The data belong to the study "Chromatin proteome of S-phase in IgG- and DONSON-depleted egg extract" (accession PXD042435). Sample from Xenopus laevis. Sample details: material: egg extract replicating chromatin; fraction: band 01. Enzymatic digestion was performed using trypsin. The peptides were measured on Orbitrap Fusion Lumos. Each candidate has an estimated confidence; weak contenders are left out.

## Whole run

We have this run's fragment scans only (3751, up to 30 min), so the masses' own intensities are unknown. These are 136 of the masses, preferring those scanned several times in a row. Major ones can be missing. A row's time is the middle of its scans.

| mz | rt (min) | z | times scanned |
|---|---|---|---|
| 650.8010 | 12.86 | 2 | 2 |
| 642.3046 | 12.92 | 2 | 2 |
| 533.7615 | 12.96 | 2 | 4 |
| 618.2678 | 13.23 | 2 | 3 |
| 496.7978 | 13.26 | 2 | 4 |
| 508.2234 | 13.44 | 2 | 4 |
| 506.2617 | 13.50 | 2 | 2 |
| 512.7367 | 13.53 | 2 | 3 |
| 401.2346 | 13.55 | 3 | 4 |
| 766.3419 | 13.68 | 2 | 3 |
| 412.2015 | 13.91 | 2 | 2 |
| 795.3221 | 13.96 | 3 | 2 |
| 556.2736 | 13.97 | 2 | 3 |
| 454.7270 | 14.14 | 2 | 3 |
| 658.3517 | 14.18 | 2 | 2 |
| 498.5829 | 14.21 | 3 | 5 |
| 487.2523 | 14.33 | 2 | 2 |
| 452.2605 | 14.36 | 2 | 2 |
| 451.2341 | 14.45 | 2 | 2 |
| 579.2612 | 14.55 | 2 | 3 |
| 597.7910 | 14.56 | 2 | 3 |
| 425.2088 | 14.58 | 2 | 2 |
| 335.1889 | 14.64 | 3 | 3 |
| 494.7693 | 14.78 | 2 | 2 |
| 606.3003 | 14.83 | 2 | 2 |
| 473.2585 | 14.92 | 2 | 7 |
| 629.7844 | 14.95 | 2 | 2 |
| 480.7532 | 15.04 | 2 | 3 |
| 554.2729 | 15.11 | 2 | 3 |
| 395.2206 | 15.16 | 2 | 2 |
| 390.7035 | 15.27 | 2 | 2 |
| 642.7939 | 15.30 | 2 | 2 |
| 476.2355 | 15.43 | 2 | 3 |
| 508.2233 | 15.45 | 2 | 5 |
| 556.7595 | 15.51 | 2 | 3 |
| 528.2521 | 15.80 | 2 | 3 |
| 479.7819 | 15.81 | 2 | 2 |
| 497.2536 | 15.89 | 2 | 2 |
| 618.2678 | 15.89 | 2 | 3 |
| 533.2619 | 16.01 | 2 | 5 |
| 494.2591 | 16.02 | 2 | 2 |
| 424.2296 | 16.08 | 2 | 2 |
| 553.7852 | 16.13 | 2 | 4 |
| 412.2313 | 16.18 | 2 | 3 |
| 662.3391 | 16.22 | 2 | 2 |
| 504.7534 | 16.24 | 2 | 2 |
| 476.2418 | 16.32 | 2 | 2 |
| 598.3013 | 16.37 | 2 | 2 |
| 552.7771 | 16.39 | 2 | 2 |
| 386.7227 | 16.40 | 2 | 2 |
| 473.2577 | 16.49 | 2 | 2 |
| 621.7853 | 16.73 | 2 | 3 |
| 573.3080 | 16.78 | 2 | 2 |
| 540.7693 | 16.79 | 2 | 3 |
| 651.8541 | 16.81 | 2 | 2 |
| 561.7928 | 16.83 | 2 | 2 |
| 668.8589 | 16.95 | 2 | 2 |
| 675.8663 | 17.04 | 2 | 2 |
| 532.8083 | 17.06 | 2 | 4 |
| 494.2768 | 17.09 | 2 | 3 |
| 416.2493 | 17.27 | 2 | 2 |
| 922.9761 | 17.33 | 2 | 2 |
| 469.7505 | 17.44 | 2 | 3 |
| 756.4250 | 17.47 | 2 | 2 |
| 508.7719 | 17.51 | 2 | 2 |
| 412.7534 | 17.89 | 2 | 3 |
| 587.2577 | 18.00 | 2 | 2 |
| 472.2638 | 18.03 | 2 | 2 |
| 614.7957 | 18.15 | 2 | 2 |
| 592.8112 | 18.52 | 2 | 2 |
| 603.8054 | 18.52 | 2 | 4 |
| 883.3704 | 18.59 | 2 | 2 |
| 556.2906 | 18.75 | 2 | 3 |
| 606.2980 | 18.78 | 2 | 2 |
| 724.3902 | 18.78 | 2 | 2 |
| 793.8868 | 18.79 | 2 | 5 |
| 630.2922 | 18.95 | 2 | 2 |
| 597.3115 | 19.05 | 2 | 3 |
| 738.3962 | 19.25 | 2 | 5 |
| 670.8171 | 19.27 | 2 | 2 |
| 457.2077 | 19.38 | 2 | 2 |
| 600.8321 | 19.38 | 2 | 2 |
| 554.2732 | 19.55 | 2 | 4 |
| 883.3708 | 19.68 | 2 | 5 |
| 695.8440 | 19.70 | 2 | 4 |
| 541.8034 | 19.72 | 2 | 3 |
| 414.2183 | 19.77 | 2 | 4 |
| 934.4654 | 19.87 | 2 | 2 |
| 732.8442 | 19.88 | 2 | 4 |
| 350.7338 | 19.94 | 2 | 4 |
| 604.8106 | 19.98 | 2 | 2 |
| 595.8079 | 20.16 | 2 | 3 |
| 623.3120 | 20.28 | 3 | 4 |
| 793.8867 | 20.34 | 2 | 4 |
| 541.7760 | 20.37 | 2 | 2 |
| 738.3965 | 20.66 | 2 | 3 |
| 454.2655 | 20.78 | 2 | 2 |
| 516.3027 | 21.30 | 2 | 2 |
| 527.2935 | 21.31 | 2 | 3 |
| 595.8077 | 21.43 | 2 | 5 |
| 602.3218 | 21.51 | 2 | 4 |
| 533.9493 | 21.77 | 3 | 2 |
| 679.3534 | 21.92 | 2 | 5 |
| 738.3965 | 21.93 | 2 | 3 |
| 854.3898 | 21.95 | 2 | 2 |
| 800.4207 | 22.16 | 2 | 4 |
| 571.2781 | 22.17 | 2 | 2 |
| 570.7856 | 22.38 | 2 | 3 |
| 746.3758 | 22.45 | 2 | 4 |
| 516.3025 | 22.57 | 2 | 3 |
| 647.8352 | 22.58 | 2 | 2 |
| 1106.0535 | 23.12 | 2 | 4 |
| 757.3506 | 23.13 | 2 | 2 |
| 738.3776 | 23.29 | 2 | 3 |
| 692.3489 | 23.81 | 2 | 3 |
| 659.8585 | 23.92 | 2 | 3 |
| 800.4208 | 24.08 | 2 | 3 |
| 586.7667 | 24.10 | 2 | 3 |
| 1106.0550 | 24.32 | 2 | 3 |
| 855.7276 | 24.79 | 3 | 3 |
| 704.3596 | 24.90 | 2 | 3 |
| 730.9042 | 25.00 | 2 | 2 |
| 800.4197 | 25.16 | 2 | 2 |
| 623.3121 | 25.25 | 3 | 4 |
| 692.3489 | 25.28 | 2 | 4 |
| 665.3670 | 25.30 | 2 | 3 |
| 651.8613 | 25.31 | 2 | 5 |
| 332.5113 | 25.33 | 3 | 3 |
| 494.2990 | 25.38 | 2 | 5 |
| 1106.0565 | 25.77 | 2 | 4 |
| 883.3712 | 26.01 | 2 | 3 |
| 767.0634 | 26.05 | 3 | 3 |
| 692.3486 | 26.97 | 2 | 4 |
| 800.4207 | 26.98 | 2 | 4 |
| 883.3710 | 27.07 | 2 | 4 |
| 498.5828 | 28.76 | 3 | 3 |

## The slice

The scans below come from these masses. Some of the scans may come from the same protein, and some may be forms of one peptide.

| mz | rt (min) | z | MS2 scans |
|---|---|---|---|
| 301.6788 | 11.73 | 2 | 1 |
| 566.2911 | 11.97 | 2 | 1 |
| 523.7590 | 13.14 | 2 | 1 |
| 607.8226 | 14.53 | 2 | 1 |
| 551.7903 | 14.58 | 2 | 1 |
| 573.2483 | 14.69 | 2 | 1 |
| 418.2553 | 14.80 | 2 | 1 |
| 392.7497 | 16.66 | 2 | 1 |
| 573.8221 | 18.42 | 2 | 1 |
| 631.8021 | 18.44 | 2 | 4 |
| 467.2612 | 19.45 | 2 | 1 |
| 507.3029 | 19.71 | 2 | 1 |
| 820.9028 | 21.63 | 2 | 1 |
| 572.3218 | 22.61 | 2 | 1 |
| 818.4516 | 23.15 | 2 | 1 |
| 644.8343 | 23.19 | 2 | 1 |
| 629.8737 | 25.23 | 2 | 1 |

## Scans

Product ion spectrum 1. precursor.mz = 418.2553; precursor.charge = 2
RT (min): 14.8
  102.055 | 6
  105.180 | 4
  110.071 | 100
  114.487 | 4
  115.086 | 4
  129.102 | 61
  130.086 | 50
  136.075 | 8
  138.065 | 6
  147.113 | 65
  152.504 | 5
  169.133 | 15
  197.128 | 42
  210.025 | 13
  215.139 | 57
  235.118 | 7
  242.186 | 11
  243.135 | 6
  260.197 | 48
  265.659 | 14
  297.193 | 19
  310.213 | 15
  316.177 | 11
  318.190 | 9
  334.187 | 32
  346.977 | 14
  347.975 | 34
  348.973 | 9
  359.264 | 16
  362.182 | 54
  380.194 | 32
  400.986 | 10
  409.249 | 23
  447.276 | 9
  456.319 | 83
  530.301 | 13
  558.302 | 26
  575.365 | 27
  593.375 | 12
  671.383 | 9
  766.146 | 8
Proposed peptide: ELHPVLK
Reliability: 80%
Other contenders: nothing close
What each peak is: y1 = 147.113; y2 = 260.197; y3 = 359.264; y4 = 456.319; y5 = 593.375; y5²⁺ = 297.193; b2 = 243.135; b3 = 380.194; y1-H2O = 129.102; y1-NH3 = 130.086; y2-H2O = 242.186; b3-H2O = 362.182; b5-H2O = 558.302; b6-H2O = 671.383; a1 = 102.055; a2 = 215.139; precursor-H2O²⁺ = 409.249; int. PV-CO = 169.133; int. PV = 197.128; int. HP = 235.118; int. PVL = 310.213; int. HPV = 334.187; immonium H = 110.071

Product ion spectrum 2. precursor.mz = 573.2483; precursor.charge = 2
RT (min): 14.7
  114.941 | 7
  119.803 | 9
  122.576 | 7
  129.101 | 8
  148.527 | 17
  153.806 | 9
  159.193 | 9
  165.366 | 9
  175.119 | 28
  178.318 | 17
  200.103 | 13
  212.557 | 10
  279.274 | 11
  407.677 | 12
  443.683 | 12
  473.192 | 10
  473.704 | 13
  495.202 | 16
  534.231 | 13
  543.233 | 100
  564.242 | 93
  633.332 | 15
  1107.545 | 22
Proposed peptide: not identified

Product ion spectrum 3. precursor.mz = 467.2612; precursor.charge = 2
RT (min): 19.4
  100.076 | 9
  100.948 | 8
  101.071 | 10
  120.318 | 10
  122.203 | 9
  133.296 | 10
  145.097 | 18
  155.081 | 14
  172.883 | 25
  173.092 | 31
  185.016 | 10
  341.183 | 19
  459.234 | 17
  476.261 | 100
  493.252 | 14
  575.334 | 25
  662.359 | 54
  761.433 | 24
Proposed peptide: ATVSVPFGR
Reliability: 99%
Other contenders: nothing close
What each peak is: y4 = 476.261; y5 = 575.334; y6 = 662.359; y7 = 761.433; b2 = 173.092; y4-NH3 = 459.234; b2-H2O = 155.081; b4-H2O = 341.183; a2 = 145.097

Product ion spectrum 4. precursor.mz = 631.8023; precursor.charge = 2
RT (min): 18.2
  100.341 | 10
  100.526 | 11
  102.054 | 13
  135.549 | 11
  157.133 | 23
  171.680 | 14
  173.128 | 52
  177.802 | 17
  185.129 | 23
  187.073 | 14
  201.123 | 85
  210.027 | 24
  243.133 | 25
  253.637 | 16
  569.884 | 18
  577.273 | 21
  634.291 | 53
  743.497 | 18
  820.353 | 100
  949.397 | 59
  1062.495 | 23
Proposed peptide: SLLEGEGSSGGGGR
Reliability: 90%
Other contenders: nothing close
What each peak is: y7 = 577.273; y8 = 634.291; y10 = 820.353; y11 = 949.397; y12 = 1062.495; b2 = 201.123; a2 = 173.128; int. EG = 187.073; int. LE = 243.133; immonium E = 102.054

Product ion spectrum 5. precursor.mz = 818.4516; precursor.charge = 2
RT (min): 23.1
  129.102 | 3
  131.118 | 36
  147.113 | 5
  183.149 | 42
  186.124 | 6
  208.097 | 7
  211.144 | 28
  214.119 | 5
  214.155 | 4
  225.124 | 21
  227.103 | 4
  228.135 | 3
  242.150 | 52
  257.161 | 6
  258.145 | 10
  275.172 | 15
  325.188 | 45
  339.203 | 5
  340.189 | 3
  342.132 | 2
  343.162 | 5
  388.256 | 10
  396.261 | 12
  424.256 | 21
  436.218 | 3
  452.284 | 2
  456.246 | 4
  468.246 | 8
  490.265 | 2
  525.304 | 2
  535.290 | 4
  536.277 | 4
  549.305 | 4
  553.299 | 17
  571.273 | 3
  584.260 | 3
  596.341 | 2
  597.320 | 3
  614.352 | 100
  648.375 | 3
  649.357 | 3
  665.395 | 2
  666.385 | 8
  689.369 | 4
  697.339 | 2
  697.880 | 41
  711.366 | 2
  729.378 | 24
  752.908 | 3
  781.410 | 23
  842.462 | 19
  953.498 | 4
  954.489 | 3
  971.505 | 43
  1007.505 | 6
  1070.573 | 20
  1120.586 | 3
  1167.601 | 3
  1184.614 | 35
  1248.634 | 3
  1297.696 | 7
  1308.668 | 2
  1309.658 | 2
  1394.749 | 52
Proposed peptide: unknown

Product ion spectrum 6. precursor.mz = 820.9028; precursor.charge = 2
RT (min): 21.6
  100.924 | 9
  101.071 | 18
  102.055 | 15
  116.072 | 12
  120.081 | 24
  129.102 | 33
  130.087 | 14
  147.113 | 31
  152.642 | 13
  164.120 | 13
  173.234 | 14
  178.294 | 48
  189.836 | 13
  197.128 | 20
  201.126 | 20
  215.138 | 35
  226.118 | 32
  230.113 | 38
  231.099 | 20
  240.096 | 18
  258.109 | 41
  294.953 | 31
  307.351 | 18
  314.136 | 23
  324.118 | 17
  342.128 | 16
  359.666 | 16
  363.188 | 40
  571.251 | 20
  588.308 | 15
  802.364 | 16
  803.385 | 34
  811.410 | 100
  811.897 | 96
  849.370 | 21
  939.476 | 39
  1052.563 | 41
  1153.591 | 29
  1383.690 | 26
Proposed peptide: QETETLQSTFLSEK
Reliability: 99%
Other contenders: nothing close
What each peak is: y1 = 147.113; y3 = 363.188; y7 = 811.410; y8 = 939.476; y9 = 1052.563; y10 = 1153.591; y12 = 1383.690; b2 = 258.109; y1-H2O = 129.102; y1-NH3 = 130.087; b2-H2O = 240.096; b3-NH3 = 342.128; a1 = 101.071; a2 = 230.113; precursor-H2O²⁺ = 811.897; int. TL-H2O = 197.128; int. TL = 215.138; int. ET = 231.099; immonium E = 102.055; immonium F = 120.081

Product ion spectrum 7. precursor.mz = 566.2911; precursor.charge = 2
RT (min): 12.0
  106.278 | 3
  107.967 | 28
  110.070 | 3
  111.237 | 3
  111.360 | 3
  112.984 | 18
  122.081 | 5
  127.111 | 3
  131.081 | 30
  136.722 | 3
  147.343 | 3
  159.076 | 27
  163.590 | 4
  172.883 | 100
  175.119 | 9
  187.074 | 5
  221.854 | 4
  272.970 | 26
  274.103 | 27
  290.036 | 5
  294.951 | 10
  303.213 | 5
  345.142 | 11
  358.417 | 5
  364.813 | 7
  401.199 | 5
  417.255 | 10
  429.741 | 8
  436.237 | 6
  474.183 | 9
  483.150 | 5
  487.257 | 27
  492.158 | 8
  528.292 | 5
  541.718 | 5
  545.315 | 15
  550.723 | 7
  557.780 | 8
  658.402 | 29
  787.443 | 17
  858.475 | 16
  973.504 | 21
Proposed peptide: SADAELQNKR
Reliability: 99%
Other contenders: nothing close
What each peak is: y1 = 175.119; y2 = 303.213; y3 = 417.255; y4 = 545.315; y5 = 658.402; y6 = 787.443; y7 = 858.475; y7²⁺ = 429.741; y8 = 973.504; y8²⁺ = 487.257; b2 = 159.076; b3 = 274.103; b4 = 345.142; b5 = 474.183; y4-NH3 = 528.292; a2 = 131.081; precursor-NH3²⁺ = 557.780

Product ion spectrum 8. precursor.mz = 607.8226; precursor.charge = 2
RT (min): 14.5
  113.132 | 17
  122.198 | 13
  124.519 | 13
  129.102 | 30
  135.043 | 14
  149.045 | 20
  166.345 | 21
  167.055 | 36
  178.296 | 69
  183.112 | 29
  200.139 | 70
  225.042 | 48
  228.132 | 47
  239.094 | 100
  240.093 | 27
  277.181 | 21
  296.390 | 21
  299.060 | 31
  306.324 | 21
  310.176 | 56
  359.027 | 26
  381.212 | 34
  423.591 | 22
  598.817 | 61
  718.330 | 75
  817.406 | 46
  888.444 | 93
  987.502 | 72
Proposed peptide: QVVAVDAEQQK
Reliability: 90%
Other contenders: nothing close
What each peak is: y6 = 718.330; y9 = 987.502; b2 = 228.132; y1-H2O = 129.102; b3-NH3 = 310.176; b4-NH3 = 381.212; a2 = 200.139; precursor-H2O²⁺ = 598.817

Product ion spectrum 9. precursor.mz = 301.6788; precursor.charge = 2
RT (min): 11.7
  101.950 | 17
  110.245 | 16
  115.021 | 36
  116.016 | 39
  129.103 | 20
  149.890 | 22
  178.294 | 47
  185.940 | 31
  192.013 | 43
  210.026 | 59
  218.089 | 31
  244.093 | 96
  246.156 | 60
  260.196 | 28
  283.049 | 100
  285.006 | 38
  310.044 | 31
Proposed peptide: not identified

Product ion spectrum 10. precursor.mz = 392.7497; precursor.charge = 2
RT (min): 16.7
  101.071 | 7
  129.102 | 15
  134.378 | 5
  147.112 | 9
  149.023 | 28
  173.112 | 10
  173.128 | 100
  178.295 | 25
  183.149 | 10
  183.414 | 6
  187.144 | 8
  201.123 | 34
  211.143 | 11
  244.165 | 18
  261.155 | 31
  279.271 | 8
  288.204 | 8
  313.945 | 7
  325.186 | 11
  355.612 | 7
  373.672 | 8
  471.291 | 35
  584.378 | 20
Proposed peptide: unassigned

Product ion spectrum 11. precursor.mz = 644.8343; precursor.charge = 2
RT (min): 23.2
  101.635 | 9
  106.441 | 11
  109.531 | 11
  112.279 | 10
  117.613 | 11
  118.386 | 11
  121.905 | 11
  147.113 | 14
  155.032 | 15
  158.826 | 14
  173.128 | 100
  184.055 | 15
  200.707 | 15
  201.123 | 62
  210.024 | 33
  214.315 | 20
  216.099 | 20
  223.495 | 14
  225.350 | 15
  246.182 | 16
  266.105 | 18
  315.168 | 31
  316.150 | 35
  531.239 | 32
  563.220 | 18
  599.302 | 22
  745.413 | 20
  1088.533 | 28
Proposed peptide: none found

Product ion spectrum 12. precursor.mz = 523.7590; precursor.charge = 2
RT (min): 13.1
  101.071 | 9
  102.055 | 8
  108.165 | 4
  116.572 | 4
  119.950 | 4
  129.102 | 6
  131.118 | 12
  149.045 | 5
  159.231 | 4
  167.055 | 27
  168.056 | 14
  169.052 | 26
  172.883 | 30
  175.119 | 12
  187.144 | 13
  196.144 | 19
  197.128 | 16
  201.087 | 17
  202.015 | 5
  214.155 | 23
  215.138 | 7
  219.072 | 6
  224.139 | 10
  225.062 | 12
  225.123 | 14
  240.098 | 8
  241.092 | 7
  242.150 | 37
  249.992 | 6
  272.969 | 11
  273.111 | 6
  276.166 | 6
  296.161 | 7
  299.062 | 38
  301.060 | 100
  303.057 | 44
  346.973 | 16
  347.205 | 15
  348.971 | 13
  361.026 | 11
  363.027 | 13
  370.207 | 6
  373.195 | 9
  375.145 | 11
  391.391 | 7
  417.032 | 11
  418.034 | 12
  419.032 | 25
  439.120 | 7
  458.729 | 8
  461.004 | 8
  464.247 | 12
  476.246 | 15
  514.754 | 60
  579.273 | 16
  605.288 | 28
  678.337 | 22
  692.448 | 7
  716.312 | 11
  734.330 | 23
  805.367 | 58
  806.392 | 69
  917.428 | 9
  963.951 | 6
Proposed peptide: QLAEEEATR
Reliability: 99%
Other contenders: nothing close
What each peak is: y1 = 175.119; y2 = 276.166; y3 = 347.205; y4 = 476.246; y5 = 605.288; y6 = 734.330; y7 = 805.367; b2 = 242.150; b2-H2O = 224.139; b2-NH3 = 225.123; b3-NH3 = 296.161; a1 = 101.071; a2 = 214.155; precursor-H2O²⁺ = 514.754; immonium E = 102.055

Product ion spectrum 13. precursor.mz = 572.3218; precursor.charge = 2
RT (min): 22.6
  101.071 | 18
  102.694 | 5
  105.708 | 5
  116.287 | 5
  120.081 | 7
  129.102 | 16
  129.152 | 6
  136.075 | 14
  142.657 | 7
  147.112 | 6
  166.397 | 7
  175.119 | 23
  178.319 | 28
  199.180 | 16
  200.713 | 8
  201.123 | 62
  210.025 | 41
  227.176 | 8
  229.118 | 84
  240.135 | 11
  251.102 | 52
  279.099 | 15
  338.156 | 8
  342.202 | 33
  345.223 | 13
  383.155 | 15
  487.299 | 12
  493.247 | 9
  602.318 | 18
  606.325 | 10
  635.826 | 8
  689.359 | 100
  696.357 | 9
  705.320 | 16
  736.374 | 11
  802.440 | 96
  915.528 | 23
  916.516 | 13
Proposed peptide: DLILSDQALR
Reliability: 99%
Other contenders: nothing close
What each peak is: y1 = 175.119; y4 = 487.299; y6 = 689.359; y7 = 802.440; y8 = 915.528; b2 = 229.118; b3 = 342.202; a2 = 201.123; int. LI-CO = 199.180; int. LI = 227.176; immonium Q = 101.071

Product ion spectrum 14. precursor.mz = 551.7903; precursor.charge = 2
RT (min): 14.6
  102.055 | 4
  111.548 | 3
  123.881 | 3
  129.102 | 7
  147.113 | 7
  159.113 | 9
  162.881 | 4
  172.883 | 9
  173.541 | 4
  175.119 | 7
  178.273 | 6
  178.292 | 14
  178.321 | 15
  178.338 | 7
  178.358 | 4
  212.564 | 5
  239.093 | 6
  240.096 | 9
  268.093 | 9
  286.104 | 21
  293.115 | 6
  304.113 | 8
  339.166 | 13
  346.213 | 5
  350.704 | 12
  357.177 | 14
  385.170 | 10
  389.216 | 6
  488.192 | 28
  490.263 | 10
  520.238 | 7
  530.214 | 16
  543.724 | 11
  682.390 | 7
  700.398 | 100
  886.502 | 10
Proposed peptide: ESSVPLTGGQK
Reliability: 99%
Other contenders: nothing close
What each peak is: y1 = 147.113; y4 = 389.216; y5 = 490.263; y7 = 700.398; y7²⁺ = 350.704; y9 = 886.502; b3 = 304.113; y1-H2O = 129.102; y7-H2O = 682.390; b3-H2O = 286.104; b4-H2O = 385.170; a1 = 102.055

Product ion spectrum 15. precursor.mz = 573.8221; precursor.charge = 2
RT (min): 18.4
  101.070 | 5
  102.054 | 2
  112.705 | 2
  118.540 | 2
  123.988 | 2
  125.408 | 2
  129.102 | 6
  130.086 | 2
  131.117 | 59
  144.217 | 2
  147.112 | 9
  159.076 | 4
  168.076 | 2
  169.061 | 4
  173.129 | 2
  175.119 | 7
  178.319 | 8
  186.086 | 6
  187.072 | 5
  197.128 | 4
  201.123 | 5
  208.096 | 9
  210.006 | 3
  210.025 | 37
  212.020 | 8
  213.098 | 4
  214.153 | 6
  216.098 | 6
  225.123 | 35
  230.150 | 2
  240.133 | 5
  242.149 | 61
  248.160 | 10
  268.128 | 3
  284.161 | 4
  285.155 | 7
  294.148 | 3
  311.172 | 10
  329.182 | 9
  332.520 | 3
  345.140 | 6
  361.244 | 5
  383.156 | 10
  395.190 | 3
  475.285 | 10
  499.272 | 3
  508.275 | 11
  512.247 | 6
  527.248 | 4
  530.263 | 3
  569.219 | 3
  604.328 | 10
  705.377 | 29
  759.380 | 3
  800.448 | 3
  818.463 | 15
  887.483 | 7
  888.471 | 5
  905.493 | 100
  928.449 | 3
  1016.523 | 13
Proposed peptide: LQSLTENLTK
Reliability: 90%
Other contenders: LQSITENLTK, probability 10%
These differ only by I and L, which have the same mass.
What each peak is for the first candidate: y1 = 147.112; y2 = 248.160; y3 = 361.244; y4 = 475.285; y5 = 604.328; y6 = 705.377; y7 = 818.463; y8 = 905.493; b2 = 242.149; b3 = 329.182; y1-H2O = 129.102; y1-NH3 = 130.086; y2-H2O = 230.150; y7-H2O = 800.448; y8-H2O = 887.483; y8-NH3 = 888.471; y9-NH3 = 1016.523; y9-H2O²⁺ = 508.275; b2-NH3 = 225.123; b3-H2O = 311.172; a2 = 214.153; int. SL-CO = 173.129; int. SL = 201.123; int. QS = 216.098; int. TEN = 345.140; immonium Q = 101.070; immonium E = 102.054

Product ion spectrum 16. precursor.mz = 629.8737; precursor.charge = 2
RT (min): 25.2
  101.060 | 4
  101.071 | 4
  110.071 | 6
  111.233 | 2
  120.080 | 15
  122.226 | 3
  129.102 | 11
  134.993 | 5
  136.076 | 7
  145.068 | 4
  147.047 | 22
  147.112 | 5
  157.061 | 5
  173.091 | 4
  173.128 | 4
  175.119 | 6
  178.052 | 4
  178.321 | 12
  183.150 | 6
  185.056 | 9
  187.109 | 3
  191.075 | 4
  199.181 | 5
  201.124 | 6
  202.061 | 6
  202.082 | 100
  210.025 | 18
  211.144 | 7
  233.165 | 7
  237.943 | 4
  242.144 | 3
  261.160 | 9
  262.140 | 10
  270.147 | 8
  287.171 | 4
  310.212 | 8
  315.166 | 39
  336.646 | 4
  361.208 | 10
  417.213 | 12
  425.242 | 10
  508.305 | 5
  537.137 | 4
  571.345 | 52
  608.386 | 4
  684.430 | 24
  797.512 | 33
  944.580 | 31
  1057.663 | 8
Proposed peptide: SNLFLLPLVDK
Reliability: 99%
Other contenders: nothing close
What each peak is: y1 = 147.112; y2 = 262.140; y3 = 361.208; y5 = 571.345; y6 = 684.430; y7 = 797.512; y8 = 944.580; y9 = 1057.663; b2 = 202.082; b3 = 315.166; y1-H2O = 129.102; b2-NH3 = 185.056; a3 = 287.171; int. LP-CO = 183.150; int. LP = 211.144; int. LF-CO = 233.165; int. LF = 261.160; int. PLV = 310.212; int. PLVD = 425.242; immonium F = 120.080

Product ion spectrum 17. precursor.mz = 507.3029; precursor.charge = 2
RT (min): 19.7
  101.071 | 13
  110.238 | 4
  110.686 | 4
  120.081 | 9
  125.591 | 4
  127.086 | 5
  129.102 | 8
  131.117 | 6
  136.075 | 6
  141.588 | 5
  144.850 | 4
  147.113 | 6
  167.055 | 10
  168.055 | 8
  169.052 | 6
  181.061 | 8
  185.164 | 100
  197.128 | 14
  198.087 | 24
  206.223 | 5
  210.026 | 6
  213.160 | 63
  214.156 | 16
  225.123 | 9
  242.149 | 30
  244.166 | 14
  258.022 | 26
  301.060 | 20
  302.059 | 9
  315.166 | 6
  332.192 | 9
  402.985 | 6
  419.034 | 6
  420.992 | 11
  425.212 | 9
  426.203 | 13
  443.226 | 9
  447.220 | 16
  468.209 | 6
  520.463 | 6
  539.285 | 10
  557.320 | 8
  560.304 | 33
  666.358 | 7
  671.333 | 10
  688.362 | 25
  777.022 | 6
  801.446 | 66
Proposed peptide: LVLQIDNAK
Reliability: 90%
Other contenders: IVLQIDNAK, probability 10%
These differ only by I and L, which have the same mass.
What each peak is for the first candidate: y1 = 147.113; y3 = 332.192; y4 = 447.220; y5 = 560.304; y6 = 688.362; y7 = 801.446; b2 = 213.160; y1-H2O = 129.102; y3-NH3 = 315.166; y6-NH3 = 671.333; a2 = 185.164; int. LQ-CO = 214.156; int. LQ = 242.149; immonium Q = 101.071

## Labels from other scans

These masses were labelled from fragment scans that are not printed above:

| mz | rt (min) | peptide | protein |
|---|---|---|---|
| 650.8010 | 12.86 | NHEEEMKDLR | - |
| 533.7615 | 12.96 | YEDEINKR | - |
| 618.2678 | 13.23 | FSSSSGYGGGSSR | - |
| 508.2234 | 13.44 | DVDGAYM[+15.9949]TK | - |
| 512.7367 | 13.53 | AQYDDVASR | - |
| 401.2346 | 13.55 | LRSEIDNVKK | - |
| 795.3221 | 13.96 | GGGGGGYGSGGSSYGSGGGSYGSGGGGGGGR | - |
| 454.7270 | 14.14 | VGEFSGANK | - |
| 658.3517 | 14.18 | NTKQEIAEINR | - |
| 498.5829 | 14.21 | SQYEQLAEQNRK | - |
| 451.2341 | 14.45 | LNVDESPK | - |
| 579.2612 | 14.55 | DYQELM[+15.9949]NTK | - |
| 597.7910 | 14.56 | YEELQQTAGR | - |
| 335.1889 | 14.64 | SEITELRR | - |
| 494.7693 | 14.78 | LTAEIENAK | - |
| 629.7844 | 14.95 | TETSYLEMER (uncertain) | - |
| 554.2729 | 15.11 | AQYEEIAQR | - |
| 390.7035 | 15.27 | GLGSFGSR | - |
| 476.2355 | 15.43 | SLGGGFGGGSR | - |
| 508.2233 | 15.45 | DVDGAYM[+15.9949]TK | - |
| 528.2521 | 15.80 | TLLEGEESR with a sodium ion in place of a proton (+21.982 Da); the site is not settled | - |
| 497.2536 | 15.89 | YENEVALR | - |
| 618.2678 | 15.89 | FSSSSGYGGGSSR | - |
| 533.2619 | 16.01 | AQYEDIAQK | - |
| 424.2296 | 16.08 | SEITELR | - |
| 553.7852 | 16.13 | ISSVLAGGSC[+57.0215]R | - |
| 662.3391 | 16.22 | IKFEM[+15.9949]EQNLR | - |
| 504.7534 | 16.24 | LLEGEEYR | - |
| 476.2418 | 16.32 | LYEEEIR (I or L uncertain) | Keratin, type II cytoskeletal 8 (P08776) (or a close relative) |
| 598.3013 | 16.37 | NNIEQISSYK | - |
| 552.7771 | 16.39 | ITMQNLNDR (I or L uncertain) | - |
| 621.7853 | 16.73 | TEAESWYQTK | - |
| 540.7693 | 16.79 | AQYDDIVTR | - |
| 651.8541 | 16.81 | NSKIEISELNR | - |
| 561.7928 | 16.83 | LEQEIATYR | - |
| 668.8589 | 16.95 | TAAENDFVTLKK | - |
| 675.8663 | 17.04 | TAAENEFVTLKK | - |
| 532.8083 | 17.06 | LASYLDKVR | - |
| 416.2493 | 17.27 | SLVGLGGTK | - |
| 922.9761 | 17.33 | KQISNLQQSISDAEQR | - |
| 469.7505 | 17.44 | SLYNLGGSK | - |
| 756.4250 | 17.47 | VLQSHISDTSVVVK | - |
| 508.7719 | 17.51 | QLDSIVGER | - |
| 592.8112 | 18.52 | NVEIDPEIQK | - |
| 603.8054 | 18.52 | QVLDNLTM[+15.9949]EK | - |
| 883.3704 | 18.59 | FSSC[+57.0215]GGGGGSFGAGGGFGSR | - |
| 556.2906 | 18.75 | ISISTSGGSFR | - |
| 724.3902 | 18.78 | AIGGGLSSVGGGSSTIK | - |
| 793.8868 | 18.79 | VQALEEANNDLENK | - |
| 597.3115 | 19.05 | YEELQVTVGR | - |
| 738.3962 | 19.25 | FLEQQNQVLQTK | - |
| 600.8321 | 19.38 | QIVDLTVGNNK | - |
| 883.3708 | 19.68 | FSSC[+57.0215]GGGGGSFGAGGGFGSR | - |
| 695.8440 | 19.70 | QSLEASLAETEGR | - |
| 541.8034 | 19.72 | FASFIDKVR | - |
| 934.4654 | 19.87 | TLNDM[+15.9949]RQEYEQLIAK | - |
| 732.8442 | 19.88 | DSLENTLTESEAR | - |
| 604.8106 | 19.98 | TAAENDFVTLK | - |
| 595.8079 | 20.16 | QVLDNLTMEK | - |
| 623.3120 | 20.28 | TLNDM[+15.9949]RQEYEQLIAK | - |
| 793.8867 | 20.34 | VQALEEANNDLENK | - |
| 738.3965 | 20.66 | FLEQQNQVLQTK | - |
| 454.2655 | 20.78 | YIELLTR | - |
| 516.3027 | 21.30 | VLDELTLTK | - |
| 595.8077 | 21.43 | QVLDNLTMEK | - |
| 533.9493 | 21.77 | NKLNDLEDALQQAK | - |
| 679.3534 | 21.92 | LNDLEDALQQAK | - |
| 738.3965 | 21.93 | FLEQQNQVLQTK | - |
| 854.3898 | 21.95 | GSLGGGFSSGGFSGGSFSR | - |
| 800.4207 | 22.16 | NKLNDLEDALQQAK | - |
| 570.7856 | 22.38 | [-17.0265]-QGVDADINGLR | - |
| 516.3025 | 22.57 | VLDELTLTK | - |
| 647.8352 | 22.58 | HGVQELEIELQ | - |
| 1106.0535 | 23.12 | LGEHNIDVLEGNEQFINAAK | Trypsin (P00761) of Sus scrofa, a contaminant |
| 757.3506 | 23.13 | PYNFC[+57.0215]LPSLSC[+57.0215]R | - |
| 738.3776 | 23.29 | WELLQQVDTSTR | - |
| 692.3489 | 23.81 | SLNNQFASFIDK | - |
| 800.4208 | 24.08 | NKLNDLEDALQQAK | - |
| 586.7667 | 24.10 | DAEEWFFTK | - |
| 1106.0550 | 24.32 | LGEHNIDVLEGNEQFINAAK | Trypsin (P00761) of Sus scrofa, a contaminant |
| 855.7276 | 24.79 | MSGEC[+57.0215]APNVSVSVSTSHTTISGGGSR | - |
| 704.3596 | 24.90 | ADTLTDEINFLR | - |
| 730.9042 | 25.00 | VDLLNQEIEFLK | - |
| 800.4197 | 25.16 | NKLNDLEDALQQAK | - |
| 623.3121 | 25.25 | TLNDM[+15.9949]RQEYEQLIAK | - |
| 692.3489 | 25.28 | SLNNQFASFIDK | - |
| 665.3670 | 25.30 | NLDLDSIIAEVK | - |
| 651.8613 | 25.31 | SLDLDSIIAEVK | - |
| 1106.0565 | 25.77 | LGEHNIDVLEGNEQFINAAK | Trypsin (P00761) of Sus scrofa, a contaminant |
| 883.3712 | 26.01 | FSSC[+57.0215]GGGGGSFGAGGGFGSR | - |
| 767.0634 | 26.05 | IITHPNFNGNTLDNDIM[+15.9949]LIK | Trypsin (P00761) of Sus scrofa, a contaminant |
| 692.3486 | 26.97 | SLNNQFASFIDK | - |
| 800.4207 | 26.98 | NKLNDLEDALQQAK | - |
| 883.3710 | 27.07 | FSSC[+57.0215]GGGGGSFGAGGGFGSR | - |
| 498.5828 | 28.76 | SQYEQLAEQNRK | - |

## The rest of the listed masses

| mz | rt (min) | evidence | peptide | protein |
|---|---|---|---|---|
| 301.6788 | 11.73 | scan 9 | unassigned | - |
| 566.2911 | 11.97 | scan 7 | SADAELQNKR | plec.S |
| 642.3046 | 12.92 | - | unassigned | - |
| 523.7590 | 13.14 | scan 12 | QLAEEEATR | plec.S |
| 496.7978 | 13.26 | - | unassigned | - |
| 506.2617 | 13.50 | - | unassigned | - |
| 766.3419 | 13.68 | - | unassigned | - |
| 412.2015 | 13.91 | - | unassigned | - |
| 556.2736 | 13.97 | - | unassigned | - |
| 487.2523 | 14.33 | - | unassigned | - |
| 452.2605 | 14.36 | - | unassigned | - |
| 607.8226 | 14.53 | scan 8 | QVVAVDAEQQK | plec.S |
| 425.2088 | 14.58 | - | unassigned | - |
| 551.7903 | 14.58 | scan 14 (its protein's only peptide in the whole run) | ESSVPLTGGQK | Mucin-3A isoform X1 (A0A8J1MNM6) (rests on one peptide) |
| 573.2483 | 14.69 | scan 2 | unassigned | - |
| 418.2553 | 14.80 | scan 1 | ELHPVLK (uncertain) | - |
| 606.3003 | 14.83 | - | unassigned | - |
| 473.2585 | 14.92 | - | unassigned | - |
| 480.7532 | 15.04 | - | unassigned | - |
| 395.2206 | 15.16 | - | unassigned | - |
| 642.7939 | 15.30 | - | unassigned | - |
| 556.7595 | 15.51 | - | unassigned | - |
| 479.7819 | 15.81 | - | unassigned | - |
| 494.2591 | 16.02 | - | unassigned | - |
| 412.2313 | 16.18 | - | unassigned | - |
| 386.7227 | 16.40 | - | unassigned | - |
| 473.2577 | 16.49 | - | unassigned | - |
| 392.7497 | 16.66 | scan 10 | unassigned | - |
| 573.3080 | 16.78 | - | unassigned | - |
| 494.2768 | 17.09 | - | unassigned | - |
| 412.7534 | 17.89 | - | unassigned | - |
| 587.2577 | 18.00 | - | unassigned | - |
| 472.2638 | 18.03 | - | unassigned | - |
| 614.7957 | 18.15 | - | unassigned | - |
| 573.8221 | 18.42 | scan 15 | LQSLTENLTK | - |
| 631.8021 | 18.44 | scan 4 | SLLEGEGSSGGGGR | - |
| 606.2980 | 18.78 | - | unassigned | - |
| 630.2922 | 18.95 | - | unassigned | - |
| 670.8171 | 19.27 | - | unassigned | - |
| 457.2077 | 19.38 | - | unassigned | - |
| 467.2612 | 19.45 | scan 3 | ATVSVPFGR | plec.S |
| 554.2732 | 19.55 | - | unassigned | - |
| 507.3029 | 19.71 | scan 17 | LVLQIDNAK | - |
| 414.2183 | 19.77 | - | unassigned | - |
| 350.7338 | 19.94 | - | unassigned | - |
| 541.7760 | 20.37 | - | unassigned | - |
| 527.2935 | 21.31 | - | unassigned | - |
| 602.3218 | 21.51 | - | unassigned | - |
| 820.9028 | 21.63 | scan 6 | QETETLQSTFLSEK | plec.S |
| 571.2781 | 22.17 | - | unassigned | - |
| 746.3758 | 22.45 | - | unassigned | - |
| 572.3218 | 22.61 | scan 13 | DLILSDQALR | plec.S |
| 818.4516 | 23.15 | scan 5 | unassigned | - |
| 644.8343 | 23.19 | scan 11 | unassigned | - |
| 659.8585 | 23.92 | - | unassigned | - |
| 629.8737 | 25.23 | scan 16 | SNLFLLPLVDK | plec.S |
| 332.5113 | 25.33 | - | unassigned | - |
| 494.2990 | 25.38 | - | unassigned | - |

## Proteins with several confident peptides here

- Scans 3, 6, 7, 8, 12, 13 and 16: 7 peptides of Plectin isoform X1 (plec.S, A0A8J1L4U2). These scans cover residues 2243-2253, 2411-2420, 2656-2664, 3324-3337, 3748-3756, 4626-4635 and 4707-4717 of its 5414 residues.